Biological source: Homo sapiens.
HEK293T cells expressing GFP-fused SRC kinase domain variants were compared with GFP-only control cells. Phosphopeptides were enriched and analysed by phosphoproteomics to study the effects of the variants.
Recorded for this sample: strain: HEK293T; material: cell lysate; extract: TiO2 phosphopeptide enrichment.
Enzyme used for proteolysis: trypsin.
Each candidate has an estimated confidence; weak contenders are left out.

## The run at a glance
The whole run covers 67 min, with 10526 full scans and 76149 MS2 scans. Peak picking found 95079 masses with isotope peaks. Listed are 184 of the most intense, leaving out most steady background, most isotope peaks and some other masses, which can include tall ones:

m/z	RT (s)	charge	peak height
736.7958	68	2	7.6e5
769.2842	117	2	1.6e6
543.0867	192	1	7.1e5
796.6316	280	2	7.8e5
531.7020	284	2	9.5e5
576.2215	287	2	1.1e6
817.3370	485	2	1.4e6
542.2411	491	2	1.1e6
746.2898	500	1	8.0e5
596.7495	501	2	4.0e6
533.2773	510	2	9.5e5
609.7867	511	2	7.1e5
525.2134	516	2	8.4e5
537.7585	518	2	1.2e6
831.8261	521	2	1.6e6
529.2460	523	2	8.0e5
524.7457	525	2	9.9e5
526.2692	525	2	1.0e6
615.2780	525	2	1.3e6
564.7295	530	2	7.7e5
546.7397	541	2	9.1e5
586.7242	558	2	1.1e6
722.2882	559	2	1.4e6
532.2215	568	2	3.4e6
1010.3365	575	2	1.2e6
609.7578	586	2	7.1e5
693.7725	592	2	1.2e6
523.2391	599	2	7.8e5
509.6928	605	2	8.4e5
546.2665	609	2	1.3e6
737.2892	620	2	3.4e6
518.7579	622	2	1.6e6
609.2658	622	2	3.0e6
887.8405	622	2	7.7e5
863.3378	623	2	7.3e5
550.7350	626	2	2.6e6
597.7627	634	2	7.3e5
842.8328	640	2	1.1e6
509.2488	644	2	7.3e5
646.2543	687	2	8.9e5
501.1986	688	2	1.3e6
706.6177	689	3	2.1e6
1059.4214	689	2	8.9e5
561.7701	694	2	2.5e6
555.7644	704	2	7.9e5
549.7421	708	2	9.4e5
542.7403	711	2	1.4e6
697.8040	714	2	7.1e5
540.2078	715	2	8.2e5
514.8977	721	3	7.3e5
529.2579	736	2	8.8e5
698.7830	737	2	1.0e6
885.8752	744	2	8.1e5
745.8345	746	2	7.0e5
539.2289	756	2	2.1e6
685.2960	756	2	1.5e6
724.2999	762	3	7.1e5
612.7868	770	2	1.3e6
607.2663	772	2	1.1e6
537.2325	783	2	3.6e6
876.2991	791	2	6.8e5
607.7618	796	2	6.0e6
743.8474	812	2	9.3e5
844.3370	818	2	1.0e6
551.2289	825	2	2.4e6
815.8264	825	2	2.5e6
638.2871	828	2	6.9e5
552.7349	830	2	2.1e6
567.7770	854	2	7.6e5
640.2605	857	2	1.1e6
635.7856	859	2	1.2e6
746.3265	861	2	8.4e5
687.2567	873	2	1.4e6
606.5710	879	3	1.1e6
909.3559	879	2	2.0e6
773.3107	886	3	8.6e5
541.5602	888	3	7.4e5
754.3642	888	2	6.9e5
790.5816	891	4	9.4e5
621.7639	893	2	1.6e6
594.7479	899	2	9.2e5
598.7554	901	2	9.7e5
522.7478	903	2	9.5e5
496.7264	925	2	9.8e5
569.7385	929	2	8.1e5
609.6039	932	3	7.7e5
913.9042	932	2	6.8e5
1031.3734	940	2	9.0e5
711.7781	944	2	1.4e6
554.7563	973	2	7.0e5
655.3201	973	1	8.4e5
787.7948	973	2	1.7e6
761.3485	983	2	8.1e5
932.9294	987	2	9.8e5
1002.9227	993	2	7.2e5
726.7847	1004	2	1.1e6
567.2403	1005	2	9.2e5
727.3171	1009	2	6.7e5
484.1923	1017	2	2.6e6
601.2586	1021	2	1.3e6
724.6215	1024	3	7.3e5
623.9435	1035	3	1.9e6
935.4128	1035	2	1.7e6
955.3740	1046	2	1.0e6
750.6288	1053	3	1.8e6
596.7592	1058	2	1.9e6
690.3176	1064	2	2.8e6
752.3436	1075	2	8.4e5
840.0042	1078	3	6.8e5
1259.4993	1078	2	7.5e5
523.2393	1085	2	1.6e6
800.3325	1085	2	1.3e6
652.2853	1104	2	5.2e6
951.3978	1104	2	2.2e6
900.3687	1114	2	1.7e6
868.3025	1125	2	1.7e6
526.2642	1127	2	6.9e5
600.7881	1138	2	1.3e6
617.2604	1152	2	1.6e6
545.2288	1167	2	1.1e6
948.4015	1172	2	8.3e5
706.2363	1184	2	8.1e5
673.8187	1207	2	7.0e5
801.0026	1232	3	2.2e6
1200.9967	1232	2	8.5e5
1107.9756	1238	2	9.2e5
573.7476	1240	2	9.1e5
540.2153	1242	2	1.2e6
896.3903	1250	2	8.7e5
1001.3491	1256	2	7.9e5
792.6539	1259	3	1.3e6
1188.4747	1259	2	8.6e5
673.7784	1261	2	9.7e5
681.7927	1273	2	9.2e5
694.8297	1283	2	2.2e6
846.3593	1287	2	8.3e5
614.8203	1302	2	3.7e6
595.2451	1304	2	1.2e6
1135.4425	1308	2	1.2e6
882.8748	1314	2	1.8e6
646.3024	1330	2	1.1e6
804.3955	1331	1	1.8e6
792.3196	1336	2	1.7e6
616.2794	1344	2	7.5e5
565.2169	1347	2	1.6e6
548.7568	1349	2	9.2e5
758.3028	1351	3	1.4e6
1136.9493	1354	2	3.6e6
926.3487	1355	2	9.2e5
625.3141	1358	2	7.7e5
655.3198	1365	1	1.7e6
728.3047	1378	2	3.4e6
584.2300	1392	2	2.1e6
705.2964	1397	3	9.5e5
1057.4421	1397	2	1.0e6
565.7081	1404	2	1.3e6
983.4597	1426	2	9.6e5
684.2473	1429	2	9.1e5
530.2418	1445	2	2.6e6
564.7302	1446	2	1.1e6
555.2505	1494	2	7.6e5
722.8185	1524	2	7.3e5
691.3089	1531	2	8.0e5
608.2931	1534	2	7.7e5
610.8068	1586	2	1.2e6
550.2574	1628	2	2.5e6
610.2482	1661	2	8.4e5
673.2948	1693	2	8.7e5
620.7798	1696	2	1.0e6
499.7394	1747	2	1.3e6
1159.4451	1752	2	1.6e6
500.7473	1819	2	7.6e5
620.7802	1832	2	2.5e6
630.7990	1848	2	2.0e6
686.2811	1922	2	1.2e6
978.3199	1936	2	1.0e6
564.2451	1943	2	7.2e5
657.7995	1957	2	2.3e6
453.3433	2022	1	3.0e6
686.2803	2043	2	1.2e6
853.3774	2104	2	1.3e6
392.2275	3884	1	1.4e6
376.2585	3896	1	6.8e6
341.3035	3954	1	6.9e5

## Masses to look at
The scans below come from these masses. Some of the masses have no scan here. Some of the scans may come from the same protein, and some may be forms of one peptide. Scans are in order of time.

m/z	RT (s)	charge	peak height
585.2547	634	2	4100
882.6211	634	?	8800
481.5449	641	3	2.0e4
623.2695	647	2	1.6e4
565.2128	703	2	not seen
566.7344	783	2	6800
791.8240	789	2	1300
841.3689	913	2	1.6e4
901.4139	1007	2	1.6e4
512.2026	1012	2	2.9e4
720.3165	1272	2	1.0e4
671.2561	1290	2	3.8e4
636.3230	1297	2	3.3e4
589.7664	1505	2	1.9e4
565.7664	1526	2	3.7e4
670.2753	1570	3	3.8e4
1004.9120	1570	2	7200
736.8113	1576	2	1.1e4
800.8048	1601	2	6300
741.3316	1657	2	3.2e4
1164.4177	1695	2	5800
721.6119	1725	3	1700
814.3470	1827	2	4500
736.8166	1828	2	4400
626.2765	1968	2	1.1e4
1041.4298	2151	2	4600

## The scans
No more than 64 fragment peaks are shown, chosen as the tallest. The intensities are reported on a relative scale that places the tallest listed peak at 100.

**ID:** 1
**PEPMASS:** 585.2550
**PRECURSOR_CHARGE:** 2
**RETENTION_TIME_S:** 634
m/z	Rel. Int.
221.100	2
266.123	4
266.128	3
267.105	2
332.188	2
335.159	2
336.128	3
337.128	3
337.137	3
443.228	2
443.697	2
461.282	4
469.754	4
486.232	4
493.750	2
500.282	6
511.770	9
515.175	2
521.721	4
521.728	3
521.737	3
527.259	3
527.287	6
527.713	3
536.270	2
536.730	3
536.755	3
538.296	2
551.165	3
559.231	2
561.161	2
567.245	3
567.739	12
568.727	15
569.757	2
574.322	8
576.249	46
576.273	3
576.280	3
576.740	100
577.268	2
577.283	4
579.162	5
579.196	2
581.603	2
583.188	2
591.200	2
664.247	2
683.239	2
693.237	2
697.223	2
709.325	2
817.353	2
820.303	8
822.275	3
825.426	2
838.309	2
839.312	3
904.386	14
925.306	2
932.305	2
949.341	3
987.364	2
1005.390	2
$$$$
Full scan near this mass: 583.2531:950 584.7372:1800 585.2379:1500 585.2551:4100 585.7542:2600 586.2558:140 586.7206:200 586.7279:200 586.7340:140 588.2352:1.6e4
Rank 1: QHSY(ph)IEQGK (prob. 99%)
Source protein: Transcriptional repressor CTCF (CTCF, P49711)
Ion assignments: y3 at 332.19 | y5 at 574.32 | y6 at 817.35 | y7 at 904.39 | b2 at 266.12 | b6 at 838.31 | y4-H2O at 443.23 | y7-H2O 2+ at 443.70 | b3-NH3 at 336.13 | b4-NH3 at 579.16 | b6-H2O at 820.30 | b7-NH3 at 949.34 | b8-H2O at 1005.39 | p-H3PO4 2+ at 536.27 | p-H2O 2+ at 576.25 | p-NH3 2+ at 576.74

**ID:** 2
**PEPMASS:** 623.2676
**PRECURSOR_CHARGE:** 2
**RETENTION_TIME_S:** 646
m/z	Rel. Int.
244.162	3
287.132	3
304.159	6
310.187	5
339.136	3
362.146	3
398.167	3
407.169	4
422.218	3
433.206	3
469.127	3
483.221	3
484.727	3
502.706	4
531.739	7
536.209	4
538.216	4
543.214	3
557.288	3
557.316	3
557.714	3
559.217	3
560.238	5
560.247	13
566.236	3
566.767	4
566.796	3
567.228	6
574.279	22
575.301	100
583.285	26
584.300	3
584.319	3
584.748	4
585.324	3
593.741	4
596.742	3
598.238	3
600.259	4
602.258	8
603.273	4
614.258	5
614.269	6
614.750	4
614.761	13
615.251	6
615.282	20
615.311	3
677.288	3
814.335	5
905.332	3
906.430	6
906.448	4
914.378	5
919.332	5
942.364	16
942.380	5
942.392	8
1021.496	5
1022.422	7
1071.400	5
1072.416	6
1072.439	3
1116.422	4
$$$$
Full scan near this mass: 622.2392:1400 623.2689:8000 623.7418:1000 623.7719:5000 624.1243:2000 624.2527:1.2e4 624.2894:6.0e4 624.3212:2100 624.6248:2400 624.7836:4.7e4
Rank 1: LGRY(ph)NEEER (prob. 99%)
Source protein: Tubulin-folding cofactor B (TBCB, Q99426)
Ion assignments: y2 at 304.16 | y3 at 433.21 | y6 at 919.33 | y7 2+ at 538.22 | b6 2+ at 407.17 | b7 at 942.36 | b8 at 1071.40 | b8 2+ at 536.21 | y2-NH3 at 287.13 | y8-H2O 2+ at 557.71 | b3-NH3 at 310.19 | b6-H2O 2+ at 398.17 | a7 at 914.38 | p-H3PO4 2+ at 574.28 | p-H2O 2+ at 614.26 | p-NH3 2+ at 614.75

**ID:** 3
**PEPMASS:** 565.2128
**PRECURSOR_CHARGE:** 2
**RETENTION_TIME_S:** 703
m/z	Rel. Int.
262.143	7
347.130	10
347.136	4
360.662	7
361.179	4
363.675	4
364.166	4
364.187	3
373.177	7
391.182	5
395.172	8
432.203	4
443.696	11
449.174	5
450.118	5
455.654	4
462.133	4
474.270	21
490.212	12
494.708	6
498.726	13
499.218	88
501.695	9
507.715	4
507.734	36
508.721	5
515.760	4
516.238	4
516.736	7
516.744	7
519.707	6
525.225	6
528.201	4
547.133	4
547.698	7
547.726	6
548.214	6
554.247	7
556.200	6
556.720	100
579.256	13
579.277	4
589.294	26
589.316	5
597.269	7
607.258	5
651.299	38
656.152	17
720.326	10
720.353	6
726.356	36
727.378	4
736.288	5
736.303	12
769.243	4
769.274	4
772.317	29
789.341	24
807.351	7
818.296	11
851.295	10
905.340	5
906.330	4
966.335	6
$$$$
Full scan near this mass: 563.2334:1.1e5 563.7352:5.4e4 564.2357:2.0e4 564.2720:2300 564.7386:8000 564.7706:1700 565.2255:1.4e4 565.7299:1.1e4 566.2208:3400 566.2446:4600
Rank 1: Y(ph)C(cam)HDLGER (prob. 99%)
Source protein: Myb-binding protein 1A (MYBBP1A, Q9BQG0)
Ion assignments: y3 at 361.18 | y4 at 474.27 | y5 at 589.29 | y6 at 726.36 | y6 2+ at 363.68 | y7 2+ at 443.70 | b4 at 656.15 | b5 at 769.24 | p-H2O 2+ at 556.20

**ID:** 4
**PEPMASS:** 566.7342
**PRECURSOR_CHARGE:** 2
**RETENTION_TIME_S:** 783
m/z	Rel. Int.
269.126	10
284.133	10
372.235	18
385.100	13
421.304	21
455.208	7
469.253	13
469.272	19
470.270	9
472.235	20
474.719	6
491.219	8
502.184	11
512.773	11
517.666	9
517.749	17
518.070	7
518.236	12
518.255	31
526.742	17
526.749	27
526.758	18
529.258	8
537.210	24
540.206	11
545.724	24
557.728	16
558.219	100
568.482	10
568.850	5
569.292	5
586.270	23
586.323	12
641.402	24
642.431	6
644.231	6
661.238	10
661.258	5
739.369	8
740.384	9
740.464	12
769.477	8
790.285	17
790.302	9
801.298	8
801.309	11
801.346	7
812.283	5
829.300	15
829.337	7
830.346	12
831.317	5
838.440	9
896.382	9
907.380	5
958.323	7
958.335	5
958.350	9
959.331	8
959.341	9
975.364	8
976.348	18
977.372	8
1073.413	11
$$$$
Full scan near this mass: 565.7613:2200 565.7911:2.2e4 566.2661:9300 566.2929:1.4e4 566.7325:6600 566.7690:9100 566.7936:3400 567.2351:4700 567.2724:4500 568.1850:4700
Rank 1: RWEGGY(ph)ER (prob. 99%)
Source protein: General transcription factor IIH subunit 2-like protein (GTF2H2C, Q6P1K8) (or a close relative)
Ion assignments: y5 at 661.24 | y6 at 790.29 | y7 at 976.35 | b3 at 472.24 | b4 at 529.26 | b5 at 586.27 | b6 at 829.30 | b7 at 958.35 | y7-NH3 at 959.33 | b3-NH3 at 455.21 | b6-NH3 at 812.28 | a6 at 801.31 | p-H3PO4 2+ at 517.75 | p-H2O 2+ at 557.73 | p-NH3 2+ at 558.22

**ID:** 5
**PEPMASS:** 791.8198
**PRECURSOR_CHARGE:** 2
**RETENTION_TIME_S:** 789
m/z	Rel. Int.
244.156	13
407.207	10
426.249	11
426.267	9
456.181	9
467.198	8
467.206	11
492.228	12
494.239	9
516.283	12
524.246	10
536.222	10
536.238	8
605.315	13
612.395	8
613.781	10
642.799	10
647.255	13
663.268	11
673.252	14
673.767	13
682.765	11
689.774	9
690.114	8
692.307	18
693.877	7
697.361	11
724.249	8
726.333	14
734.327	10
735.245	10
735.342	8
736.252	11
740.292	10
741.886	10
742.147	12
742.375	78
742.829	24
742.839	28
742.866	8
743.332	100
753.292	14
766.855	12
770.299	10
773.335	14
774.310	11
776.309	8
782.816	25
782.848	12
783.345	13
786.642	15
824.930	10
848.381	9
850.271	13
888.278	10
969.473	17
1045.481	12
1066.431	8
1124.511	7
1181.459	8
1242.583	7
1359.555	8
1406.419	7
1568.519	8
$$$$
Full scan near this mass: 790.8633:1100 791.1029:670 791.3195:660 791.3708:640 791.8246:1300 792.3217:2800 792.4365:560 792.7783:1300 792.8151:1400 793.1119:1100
Rank 1: SNGHAS(ph)TDQLSEEK (prob. 85%) / SNGHAST(ph)DQLSEEK (prob. 15%)
The site of the modification is ambiguous.
Source protein: Ras-related protein Rab-27A (RAB27A, P51159)
Ion assignments (top candidate): y4 at 492.23 | y5 at 605.32 | b5 at 467.20 | b7 at 735.25 | b8 at 850.27 | y11-H3PO4 2+ at 613.78 | y12-NH3 2+ at 682.77 | b6-H3PO4 at 536.22 | p-H3PO4 2+ at 742.84 | p-H2O 2+ at 782.82

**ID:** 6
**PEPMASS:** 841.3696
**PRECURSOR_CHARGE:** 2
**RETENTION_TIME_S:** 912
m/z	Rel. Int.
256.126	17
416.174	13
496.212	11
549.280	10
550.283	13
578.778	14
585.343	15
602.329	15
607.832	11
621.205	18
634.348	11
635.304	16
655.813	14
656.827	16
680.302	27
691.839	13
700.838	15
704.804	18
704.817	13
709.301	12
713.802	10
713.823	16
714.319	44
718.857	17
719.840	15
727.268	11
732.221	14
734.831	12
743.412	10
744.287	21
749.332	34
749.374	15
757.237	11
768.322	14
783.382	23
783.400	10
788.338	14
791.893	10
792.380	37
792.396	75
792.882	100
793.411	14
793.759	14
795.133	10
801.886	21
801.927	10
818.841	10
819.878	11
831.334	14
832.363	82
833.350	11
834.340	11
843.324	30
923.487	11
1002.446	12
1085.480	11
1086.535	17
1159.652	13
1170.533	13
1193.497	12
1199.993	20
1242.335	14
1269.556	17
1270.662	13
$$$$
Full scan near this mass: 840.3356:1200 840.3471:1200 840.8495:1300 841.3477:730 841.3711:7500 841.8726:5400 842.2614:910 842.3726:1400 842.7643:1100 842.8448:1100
Rank 1: SPAPGAPTRS(ph)PST(ph)PAK (prob. 50%) / SPAPGAPT(ph)RSPST(ph)PAK (prob. 15%) / SPAPGAPTRS(ph)PS(ph)TPAK (prob. 15%)
The site of the modification is ambiguous.
Source protein: Myb-binding protein 1A (MYBBP1A, Q9BQG0), if the peptide is right
Ion assignments (top candidate): y4 at 496.21 | y6 at 680.30 | y13 2+ at 713.80 | y14 2+ at 749.33 | b3 at 256.13 | b10 at 1002.45 | b15 2+ at 768.32 | y13-H2O 2+ at 704.80 | b13-H3PO4 at 1269.56 | p-H3PO4 2+ at 792.38 | p-H2O 2+ at 832.36

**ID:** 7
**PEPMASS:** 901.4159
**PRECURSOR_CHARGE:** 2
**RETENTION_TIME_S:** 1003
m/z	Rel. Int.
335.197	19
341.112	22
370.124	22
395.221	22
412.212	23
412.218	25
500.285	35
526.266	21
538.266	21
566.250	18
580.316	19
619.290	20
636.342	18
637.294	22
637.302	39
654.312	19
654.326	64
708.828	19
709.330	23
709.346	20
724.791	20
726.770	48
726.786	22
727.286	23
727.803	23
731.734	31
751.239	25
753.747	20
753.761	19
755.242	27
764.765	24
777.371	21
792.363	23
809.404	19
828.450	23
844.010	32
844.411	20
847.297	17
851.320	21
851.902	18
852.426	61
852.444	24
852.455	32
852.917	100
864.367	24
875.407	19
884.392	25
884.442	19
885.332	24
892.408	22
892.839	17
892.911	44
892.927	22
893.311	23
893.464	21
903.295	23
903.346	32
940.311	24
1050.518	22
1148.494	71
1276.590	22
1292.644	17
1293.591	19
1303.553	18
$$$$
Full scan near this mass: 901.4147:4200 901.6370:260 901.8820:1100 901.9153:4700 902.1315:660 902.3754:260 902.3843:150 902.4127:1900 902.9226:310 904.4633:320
Rank 1: PSQVNGAPGS(ph)PTEPAGQK (prob. 55%)
Source protein: Myb-binding protein 1A (MYBBP1A, Q9BQG0), if the peptide is right
Ion assignments: y5 at 500.29 | y11 at 1148.49 | b4 at 412.22 | b5 at 526.27 | b7 at 654.33 | y8-H2O at 809.40 | y11-H3PO4 at 1050.52 | y14-H3PO4 at 1292.64 | b6-NH3 at 566.25 | b7-NH3 at 637.29 | p-H3PO4 2+ at 852.43 | p-H2O 2+ at 892.41 | p-NH3 2+ at 892.91

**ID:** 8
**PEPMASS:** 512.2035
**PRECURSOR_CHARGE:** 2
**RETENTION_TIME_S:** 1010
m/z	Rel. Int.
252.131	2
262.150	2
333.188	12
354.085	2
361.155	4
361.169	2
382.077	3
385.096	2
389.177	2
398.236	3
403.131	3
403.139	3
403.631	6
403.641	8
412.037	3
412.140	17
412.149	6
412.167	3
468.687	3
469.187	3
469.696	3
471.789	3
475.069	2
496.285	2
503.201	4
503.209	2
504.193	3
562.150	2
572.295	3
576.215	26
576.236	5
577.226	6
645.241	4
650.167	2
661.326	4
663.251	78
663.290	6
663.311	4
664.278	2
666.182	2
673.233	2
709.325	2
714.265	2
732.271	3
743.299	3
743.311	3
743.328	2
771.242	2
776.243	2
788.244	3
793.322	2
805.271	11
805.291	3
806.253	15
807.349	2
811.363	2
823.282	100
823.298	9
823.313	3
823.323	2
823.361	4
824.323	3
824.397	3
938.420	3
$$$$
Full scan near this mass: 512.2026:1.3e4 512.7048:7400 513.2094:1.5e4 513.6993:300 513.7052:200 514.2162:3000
Rank 1: SLC(cam)SY(ph)ASR (prob. 99%)
Source protein: Transcriptional repressor CTCF (CTCF, P49711)
Ion assignments: y2 at 262.15 | y3 at 333.19 | y4 at 576.22 | y5 at 663.25 | y6 at 823.28 | y6 2+ at 412.14 | y7 2+ at 468.69 | b3 at 361.16 | y5-H2O at 645.24 | y6-H2O at 805.27 | y6-NH3 at 806.25 | y6-H2O 2+ at 403.14 | y6-NH3 2+ at 403.63 | p-H2O 2+ at 503.20 | y7 2+ isotope at 469.19

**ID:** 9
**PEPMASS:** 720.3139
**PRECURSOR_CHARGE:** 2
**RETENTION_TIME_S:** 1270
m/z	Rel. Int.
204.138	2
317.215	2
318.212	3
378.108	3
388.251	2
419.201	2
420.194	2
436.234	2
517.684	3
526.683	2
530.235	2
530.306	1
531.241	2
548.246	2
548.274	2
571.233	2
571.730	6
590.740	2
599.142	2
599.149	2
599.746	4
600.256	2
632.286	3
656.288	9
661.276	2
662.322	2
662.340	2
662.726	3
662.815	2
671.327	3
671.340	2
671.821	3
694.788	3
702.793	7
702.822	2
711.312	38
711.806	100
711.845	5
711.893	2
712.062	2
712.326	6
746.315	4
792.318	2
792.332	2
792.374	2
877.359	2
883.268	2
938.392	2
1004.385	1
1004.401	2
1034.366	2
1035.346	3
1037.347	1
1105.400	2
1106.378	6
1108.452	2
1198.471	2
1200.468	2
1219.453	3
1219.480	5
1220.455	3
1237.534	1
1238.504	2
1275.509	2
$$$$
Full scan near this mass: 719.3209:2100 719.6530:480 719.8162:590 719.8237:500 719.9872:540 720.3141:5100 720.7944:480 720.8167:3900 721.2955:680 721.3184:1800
Rank 1: QLGHEEDY(ph)ALGK (prob. 99%)
Source protein: Beta-adrenergic receptor kinase 1 (GRK2, P25098) (or a close relative)
Ion assignments: y3 at 317.22 | y4 at 388.25 | y6 at 746.32 | y8 at 1004.40 | y9 2+ at 571.23 | y10 at 1198.47 | y10 2+ at 599.75 | y11 2+ at 656.29 | b4 at 436.23 | b8 2+ at 526.68 | y10-H2O 2+ at 590.74 | b4-NH3 at 419.20 | b5-NH3 at 548.25 | b7-NH3 at 792.32 | b8-H2O at 1034.37 | b8-NH3 at 1035.35 | b8-H2O 2+ at 517.68 | b9-H2O at 1105.40 | b9-NH3 at 1106.38 | b10-NH3 at 1219.48 | b11-H2O at 1275.51 | p-H3PO4 2+ at 671.33 | p-H2O 2+ at 711.31 | p-NH3 2+ at 711.81

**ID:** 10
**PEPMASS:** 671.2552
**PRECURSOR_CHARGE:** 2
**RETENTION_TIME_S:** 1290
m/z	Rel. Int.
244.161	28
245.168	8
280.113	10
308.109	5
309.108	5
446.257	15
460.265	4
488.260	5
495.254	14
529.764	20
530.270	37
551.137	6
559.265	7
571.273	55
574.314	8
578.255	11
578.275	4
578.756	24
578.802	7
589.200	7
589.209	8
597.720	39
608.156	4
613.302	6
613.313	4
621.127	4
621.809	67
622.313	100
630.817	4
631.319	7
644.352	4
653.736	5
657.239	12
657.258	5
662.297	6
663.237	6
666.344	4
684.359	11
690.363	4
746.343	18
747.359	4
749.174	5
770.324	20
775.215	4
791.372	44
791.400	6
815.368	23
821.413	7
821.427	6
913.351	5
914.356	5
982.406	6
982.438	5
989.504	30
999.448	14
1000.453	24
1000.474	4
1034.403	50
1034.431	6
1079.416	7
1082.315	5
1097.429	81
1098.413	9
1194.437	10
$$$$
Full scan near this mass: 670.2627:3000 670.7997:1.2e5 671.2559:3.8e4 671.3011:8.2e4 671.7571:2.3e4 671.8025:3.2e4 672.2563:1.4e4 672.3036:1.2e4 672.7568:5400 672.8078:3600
Rank 1: FC(cam)Y(ph)GC(cam)QGELK (prob. 99%)
Source protein: General transcription factor IIH subunit 2-like protein (GTF2H2C, Q6P1K8) (or a close relative)
Ion assignments: y4 at 446.26 | y5 at 574.31 | y7 at 791.37 | y8 at 1034.40 | y9 at 1194.44 | y9 2+ at 597.72 | b2 at 308.11 | b3 at 551.14 | b4 at 608.16 | b8 at 1082.32 | y9-NH3 2+ at 589.21 | a2 at 280.11

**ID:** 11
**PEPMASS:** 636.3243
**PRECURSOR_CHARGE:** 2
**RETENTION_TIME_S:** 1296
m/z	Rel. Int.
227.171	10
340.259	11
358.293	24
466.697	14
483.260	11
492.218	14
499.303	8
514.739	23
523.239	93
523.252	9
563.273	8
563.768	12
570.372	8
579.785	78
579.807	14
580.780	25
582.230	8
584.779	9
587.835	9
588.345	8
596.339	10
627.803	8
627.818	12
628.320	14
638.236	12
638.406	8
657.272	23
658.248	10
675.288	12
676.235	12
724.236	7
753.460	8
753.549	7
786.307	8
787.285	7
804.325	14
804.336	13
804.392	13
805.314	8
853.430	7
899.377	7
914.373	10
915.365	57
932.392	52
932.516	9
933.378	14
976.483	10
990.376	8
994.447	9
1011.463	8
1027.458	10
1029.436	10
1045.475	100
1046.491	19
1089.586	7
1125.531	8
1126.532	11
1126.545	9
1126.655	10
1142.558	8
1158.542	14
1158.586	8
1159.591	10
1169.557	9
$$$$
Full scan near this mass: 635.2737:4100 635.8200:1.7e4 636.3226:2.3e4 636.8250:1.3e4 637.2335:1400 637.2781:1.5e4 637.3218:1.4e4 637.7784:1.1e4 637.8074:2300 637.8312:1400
Rank 1: ILIQERY(ph)EK (prob. 99%)
Source protein: Splicing factor 3A subunit 1 (SF3A1, Q15459)
Ion assignments: y4 at 675.29 | y5 at 804.33 | y6 at 932.39 | y6 2+ at 466.70 | y7 at 1045.48 | y7 2+ at 523.24 | y8 at 1158.54 | y8 2+ at 579.79 | b2 at 227.17 | b3 at 340.26 | b6 at 753.46 | b8 at 1125.53 | b8 2+ at 563.27 | y4-H2O at 657.27 | y4-NH3 at 658.25 | y5-H2O at 786.31 | y6-H2O at 914.37 | y6-NH3 at 915.37 | y7-H2O at 1027.46 | p-NH3 2+ at 627.80

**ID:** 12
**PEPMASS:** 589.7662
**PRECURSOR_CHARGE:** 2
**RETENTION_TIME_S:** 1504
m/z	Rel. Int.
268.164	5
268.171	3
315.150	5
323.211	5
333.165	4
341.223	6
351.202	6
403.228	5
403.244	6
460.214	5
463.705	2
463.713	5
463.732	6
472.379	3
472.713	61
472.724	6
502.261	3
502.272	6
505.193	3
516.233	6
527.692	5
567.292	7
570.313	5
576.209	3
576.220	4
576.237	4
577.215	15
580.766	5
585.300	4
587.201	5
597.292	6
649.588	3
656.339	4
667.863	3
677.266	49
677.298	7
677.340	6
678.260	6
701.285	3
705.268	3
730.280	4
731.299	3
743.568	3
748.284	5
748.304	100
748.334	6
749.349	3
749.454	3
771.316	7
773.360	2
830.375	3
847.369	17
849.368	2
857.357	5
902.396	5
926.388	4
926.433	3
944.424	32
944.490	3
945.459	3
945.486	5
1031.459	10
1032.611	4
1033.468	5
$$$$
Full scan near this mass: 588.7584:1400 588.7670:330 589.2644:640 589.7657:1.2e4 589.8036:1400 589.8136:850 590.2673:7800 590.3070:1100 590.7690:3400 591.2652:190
Rank 1: FSPVATASY(ph)R (prob. 99%)
Source protein: DNA-directed RNA polymerases I and III subunit RPAC1 (POLR1C, O15160)
Ion assignments: y4 at 576.22 | y5 at 677.27 | y6 at 748.30 | y7 at 847.37 | y8 at 944.42 | y8 2+ at 472.71 | y9 at 1031.46 | y9 2+ at 516.23 | b5 at 502.26 | y8-H2O 2+ at 463.71 | b6-H2O at 585.30 | b7-H2O at 656.34 | p-H2O 2+ at 580.77 | internal PVA at 268.16

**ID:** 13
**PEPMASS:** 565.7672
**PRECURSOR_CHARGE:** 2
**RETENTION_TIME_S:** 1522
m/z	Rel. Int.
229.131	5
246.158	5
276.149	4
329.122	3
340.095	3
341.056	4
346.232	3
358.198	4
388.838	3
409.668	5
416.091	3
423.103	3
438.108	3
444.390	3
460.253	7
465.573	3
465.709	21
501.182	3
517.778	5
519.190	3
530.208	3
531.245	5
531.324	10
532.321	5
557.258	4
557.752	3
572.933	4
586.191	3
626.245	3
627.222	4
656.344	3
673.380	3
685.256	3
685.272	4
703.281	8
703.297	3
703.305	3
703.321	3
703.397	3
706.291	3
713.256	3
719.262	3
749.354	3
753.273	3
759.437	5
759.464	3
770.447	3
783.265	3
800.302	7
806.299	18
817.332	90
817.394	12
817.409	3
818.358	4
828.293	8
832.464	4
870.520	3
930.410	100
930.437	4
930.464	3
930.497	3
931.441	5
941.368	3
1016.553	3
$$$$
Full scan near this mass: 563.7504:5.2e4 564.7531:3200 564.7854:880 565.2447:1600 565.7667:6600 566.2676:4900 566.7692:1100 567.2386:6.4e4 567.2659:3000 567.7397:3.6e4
Rank 1: TVINY(ph)DVAR (prob. 99%)
Source protein: ATP-dependent RNA helicase DDX42 (DDX42, Q86XP3)
Ion assignments: y2 at 246.16 | y4 at 460.25 | y5 at 703.28 | y6 at 817.33 | y7 at 930.41 | y7 2+ at 465.71 | y2-NH3 at 229.13 | y5-H2O at 685.27 | y6-NH3 at 800.30 | p-NH3 2+ at 557.26 | internal INY(ph)D at 586.19

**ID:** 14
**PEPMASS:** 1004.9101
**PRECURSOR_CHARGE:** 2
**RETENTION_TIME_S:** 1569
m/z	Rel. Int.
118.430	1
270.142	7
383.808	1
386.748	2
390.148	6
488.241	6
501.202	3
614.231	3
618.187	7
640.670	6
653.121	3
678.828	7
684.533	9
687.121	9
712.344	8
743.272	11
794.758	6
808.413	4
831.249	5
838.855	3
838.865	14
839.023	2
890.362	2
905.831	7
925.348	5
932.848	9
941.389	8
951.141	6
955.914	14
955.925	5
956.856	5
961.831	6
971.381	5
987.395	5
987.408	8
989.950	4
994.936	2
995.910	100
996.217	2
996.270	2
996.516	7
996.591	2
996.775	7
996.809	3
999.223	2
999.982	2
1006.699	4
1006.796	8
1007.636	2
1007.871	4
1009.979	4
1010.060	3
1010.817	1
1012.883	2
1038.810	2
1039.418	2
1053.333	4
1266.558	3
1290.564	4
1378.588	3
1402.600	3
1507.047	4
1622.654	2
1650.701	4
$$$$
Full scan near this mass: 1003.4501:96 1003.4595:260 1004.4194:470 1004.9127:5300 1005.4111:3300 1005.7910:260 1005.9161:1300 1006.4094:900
Rank 1: ETGGTY(ph)HVILDESHY(ph)K (prob. 85%)
Source protein: General transcription factor IIH subunit 2-like protein (GTF2H2C, Q6P1K8) (or a close relative)
Ion assignments: y2 at 390.15 | y4 at 614.23 | y5 at 743.27 | y7 at 971.38 | b8 at 925.35 | b11 at 1266.56 | p-H3PO4 2+ at 955.93 | p-H2O 2+ at 995.91

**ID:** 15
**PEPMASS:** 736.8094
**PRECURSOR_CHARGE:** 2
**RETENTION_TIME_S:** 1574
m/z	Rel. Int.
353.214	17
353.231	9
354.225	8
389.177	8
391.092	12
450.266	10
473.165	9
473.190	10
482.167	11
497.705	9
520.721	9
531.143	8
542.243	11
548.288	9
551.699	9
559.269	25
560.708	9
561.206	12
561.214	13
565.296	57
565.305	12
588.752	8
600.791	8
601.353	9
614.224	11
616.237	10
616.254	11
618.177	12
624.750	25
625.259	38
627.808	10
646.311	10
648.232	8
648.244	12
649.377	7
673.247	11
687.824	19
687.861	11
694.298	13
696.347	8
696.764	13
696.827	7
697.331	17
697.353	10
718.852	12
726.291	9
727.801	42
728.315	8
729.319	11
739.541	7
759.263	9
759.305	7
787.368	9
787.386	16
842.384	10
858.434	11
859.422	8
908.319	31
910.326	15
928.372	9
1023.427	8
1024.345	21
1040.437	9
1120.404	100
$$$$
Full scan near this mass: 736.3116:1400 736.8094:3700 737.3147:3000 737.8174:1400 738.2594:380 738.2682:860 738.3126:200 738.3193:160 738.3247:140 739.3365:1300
Rank 1: (pyro)-QIKPDMETY(ph)ER (prob. 99%)
Source protein: Pre-mRNA-splicing factor SYF2 (SYF2, O95926)
Ion assignments: y4 at 648.24 | y6 at 908.32 | y8 at 1120.40 | y8 2+ at 560.71 | y9 2+ at 624.75 | b3 at 353.21 | b4 at 450.27 | b5 at 565.30 | b6 at 696.35 | y5-H2O at 759.26 | y8-H2O 2+ at 551.70 | y9-NH3 2+ at 616.24 | p-H3PO4 2+ at 687.82 | p-H2O 2+ at 727.80 | y8 2+ isotope at 561.21

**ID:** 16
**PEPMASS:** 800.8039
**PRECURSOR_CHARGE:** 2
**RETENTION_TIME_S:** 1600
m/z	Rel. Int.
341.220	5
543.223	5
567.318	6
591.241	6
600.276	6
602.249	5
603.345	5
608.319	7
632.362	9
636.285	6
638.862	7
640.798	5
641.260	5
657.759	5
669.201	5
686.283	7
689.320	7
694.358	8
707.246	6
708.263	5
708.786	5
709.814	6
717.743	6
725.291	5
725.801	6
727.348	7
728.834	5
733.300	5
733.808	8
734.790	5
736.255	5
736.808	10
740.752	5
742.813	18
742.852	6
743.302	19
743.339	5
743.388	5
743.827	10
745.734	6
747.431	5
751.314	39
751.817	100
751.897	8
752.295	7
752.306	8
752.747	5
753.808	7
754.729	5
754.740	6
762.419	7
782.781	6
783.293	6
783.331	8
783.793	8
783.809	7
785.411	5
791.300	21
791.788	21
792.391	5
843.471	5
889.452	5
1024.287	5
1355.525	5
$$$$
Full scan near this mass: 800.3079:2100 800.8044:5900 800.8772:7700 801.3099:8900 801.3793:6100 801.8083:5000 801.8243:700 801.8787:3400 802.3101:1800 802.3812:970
Rank 1: EGEEFDNTC(cam)C(cam)PDK (prob. 50%)
Source protein: Potassium voltage-gated channel subfamily B member 2 (KCNB2, Q92953), if the peptide is right
Ion assignments: b6 at 707.25 | p-H2O 2+ at 791.79

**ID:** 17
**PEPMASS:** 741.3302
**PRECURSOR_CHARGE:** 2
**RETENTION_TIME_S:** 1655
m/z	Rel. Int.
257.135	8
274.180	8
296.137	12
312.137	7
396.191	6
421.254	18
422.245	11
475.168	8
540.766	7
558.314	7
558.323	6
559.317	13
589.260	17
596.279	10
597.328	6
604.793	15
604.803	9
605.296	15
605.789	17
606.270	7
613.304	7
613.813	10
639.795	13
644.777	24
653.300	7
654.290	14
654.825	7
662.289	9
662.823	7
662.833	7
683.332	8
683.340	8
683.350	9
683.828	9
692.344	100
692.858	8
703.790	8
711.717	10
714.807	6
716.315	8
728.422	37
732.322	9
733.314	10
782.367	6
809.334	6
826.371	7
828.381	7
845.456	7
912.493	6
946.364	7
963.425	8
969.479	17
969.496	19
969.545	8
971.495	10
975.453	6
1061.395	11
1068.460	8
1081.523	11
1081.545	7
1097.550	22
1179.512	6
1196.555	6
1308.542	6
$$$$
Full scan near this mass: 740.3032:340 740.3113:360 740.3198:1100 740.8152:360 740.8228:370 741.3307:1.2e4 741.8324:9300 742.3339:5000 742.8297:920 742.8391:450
Rank 1: SAQQGS(ph)DGLHFVR (prob. 99%)
Source protein: WD repeat-containing protein 62 (WDR62, O43379)
Ion assignments: y3 at 421.25 | y4 at 558.31 | y6 at 728.42 | y11 2+ at 662.29 | b10 at 1061.40 | y9-H3PO4 at 969.50 | y10-H3PO4 at 1097.55 | y10-H2O 2+ at 589.26 | y11-H3PO4 2+ at 613.30 | y11-H2O 2+ at 653.30 | b9-H3PO4 at 826.37 | b10-H3PO4 at 963.43 | b12-H3PO4 2+ at 605.30 | p-H3PO4 2+ at 692.34 | p-H2O 2+ at 732.32

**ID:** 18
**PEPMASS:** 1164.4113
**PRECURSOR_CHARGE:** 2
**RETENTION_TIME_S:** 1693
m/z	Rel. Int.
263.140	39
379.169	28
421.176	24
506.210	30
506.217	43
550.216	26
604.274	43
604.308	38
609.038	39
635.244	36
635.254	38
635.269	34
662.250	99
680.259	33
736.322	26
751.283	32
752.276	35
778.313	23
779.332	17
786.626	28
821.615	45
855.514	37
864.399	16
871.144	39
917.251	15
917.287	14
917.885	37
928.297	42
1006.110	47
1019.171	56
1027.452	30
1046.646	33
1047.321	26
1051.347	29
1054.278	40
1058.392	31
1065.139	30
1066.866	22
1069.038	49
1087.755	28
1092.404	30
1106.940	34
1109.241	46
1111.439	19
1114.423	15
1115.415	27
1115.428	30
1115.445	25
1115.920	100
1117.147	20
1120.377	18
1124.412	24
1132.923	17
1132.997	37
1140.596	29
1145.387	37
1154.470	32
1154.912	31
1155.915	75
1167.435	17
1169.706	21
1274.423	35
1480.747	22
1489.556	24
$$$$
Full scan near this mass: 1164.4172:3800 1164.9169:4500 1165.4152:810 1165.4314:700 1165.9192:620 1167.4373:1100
Rank 1: FGESEEVEM(ox)EVES(ph)DEEDDK (prob. 90%)
Source protein: Splicing factor 3A subunit 1 (SF3A1, Q15459)
Ion assignments: y4 at 506.21 | y5 at 635.25 | y7 at 917.29 | y9 at 1145.39 | y10 at 1274.42 | b4 at 421.18 | b5 at 550.22 | b7 at 778.31 | y11-H3PO4 2+ at 662.25 | p-H3PO4 2+ at 1115.43 | p-NH3 2+ at 1155.92

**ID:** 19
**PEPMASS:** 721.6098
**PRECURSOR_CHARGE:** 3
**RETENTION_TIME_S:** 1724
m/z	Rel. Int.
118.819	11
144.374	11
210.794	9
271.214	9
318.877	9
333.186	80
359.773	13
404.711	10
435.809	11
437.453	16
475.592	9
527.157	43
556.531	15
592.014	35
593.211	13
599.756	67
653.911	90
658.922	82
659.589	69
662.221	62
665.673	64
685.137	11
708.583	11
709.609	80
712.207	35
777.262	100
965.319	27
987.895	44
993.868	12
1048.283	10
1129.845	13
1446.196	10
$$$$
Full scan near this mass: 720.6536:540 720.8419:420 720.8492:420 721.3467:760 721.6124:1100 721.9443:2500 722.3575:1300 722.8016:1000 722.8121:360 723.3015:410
Rank 1: STPYSAY(ph)DPETY(ph)TGHWK (prob. 20%) / STPY(ph)SAYDPETY(ph)TGHWK (prob. 15%) / S(ph)TPYSAYDPETY(ph)TGHWK (prob. 5%) / ST(ph)PYSAYDPETY(ph)TGHWK (prob. 5%)
The site of the modification is ambiguous.
Source protein: tRNA (uracil-5-)-methyltransferase homolog A (TRMT2A, Q8IZ69), if the peptide is right
Ion assignments (top candidate): y2 at 333.19 | y9 2+ at 599.76 | b8 at 965.32

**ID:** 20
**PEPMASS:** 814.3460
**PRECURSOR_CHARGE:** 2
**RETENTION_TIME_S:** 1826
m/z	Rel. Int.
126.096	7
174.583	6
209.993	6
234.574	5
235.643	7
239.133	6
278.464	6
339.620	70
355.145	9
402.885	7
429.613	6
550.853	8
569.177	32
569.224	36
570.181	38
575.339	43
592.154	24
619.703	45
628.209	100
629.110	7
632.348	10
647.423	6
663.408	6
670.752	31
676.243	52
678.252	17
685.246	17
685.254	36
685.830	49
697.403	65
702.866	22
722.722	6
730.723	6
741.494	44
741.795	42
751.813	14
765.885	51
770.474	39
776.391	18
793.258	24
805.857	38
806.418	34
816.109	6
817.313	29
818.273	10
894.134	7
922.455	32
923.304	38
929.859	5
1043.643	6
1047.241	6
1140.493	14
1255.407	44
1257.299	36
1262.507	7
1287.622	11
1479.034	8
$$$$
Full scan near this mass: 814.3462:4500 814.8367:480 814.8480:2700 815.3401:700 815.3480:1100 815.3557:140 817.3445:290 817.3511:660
Rank 1: PY(ph)NNHSEMSDLLK (prob. 99%)
Source protein: m7GpppN-mRNA hydrolase (DCP2, Q8IU60)
Ion assignments: y5 at 575.34 | y8 at 922.46 | b4 at 569.18 | b10 at 1255.41 | b10 2+ at 628.21 | b11-NH3 2+ at 676.24

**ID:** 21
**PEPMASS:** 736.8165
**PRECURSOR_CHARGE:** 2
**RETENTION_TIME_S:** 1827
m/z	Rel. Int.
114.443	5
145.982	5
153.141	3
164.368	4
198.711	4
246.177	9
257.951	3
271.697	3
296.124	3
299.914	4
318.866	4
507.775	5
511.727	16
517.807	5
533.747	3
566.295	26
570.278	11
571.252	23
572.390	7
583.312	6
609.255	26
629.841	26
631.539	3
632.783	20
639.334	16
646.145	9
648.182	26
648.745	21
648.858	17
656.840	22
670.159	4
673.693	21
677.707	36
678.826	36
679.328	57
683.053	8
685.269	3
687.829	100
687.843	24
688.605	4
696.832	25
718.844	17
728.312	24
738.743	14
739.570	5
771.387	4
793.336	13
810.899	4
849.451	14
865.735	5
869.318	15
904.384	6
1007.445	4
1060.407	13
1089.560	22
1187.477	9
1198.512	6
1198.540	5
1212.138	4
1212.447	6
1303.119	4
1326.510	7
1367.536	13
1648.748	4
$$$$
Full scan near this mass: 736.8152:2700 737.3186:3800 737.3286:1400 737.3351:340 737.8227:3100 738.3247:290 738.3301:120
Rank 1: REPTVS(ph)SFY(ph)VK (prob. 55%) / REPTVSS(ph)FY(ph)VK (prob. 30%)
The site of the modification is ambiguous.
Source protein: Nucleolar complex protein 4 homolog (NOC4L, Q9BVI4)
Ion assignments (top candidate): y2 at 246.18 | y9 at 1187.48 | b5 at 583.31 | b10 at 1326.51 | b5-NH3 at 566.30 | p-H3PO4 2+ at 687.83 | p-NH3 2+ at 728.31

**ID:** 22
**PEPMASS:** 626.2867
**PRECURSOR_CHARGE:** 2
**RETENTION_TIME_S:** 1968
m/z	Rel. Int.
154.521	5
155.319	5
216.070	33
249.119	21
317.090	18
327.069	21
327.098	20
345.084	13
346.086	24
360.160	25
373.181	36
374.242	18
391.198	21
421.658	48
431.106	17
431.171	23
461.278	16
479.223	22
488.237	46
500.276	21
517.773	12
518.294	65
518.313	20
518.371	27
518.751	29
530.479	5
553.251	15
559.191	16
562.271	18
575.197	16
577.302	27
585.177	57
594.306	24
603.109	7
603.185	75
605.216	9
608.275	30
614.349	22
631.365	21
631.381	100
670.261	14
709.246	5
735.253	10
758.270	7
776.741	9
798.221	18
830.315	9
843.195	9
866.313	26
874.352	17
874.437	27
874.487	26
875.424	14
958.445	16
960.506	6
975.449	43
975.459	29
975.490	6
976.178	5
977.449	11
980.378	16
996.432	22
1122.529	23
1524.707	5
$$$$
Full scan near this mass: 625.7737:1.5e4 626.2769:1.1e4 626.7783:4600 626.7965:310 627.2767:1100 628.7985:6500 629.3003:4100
Rank 1: EFTY(ph)IGSLNK (prob. 99%)
Source protein: PR domain zinc finger protein 2 (PRDM2, Q13029)
Ion assignments: y3 at 374.24 | y4 at 461.28 | y5 at 518.29 | y6 at 631.38 | y8 at 975.46 | y8 2+ at 488.24 | y9 at 1122.53 | y6-NH3 at 614.35 | y8-H2O 2+ at 479.22 | y9-NH3 2+ at 553.25 | b3-H2O at 360.16 | b4-H2O at 603.19 | p-H3PO4 2+ at 577.30

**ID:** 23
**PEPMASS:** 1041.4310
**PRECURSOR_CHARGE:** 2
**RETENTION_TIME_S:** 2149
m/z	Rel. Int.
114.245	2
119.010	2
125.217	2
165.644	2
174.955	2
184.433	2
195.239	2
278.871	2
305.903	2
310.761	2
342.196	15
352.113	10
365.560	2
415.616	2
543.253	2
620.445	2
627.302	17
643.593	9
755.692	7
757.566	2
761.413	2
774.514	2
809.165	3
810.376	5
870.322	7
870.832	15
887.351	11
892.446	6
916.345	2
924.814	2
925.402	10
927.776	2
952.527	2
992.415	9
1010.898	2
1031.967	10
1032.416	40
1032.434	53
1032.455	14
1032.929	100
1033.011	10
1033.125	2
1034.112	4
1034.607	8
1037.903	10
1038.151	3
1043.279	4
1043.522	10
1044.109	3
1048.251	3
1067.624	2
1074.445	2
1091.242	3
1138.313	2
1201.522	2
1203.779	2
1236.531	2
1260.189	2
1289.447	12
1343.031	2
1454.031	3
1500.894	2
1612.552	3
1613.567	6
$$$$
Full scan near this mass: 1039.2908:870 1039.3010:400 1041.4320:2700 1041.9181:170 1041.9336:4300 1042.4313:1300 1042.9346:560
Rank 1: EVIKPY(ph)DWTY(ph)TTDYK (prob. 70%) / EVIKPY(ph)DWTYTTDY(ph)K (prob. 20%)
The site of the modification is ambiguous.
Source protein: TIP41-like protein (TIPRL, O75663)
Ion assignments (top candidate): y5 at 627.30 | y6 at 870.32 | y11 at 1612.55 | y12 2+ at 870.83 | b3 at 342.20 | b6 at 810.38 | b7 at 925.40 | p-H2O 2+ at 1032.43 | p-NH3 2+ at 1032.93 | y11 isotope at 1613.57

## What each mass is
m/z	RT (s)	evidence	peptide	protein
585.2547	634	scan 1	QHSY(ph)IEQGK	CTCF
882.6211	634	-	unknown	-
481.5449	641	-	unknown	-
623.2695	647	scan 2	LGRY(ph)NEEER	TBCB
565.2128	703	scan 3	Y(ph)C(cam)HDLGER	MYBBP1A
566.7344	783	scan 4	RWEGGY(ph)ER	GTF2H2C (or a close relative)
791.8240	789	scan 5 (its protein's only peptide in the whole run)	SNGHAS(ph)TDQLSEEK (site uncertain)	RAB27A (rests on one peptide)
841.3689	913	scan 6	SPAPGAPTRS(ph)PST(ph)PAK (uncertain)	MYBBP1A, if the peptide is right
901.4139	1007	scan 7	PSQVNGAPGS(ph)PTEPAGQK (uncertain)	MYBBP1A, if the peptide is right
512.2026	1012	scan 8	SLC(cam)SY(ph)ASR	CTCF
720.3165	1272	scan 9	QLGHEEDY(ph)ALGK	GRK2 (or a close relative)
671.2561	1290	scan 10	FC(cam)Y(ph)GC(cam)QGELK	GTF2H2C (or a close relative)
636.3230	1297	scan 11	ILIQERY(ph)EK	SF3A1
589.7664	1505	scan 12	FSPVATASY(ph)R	POLR1C
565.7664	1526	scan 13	TVINY(ph)DVAR	DDX42
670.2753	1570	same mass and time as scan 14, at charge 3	ETGGTY(ph)HVILDESHY(ph)K	GTF2H2C (or a close relative)
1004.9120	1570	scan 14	ETGGTY(ph)HVILDESHY(ph)K	GTF2H2C (or a close relative)
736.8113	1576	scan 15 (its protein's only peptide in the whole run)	(pyro)-QIKPDMETY(ph)ER	SYF2 (rests on one peptide)
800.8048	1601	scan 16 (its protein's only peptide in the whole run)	EGEEFDNTC(cam)C(cam)PDK (uncertain)	KCNB2, if the peptide is right (rests on one peptide)
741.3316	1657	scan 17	SAQQGS(ph)DGLHFVR	WDR62
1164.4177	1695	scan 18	FGESEEVEM(ox)EVES(ph)DEEDDK	SF3A1
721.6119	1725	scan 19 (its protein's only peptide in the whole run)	STPYSAY(ph)DPETY(ph)TGHWK (only a guess)	TRMT2A, if the peptide is right (rests on one peptide)
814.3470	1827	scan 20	PY(ph)NNHSEMSDLLK	DCP2
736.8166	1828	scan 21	REPTVS(ph)SFY(ph)VK (site uncertain)	NOC4L
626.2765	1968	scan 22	EFTY(ph)IGSLNK	PRDM2
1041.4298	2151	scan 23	EVIKPY(ph)DWTY(ph)TTDYK (site uncertain)	TIPRL

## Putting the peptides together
- Scans 1 and 8: 2 peptides of Transcriptional repressor CTCF (CTCF, P49711). These scans cover residues 382-389 and 459-467 of its 727 residues.
- Scans 4, 10 and 14: 3 peptides of General transcription factor IIH subunit 2-like protein (GTF2H2C, Q6P1K8). These scans cover residues 10-17, 214-229 and 344-353 of its 395 residues. Each could also come from a close relative.
- Scans 11 and 18: 2 peptides of Splicing factor 3A subunit 1 (SF3A1, Q15459). These scans cover residues 308-335 of its 793 residues.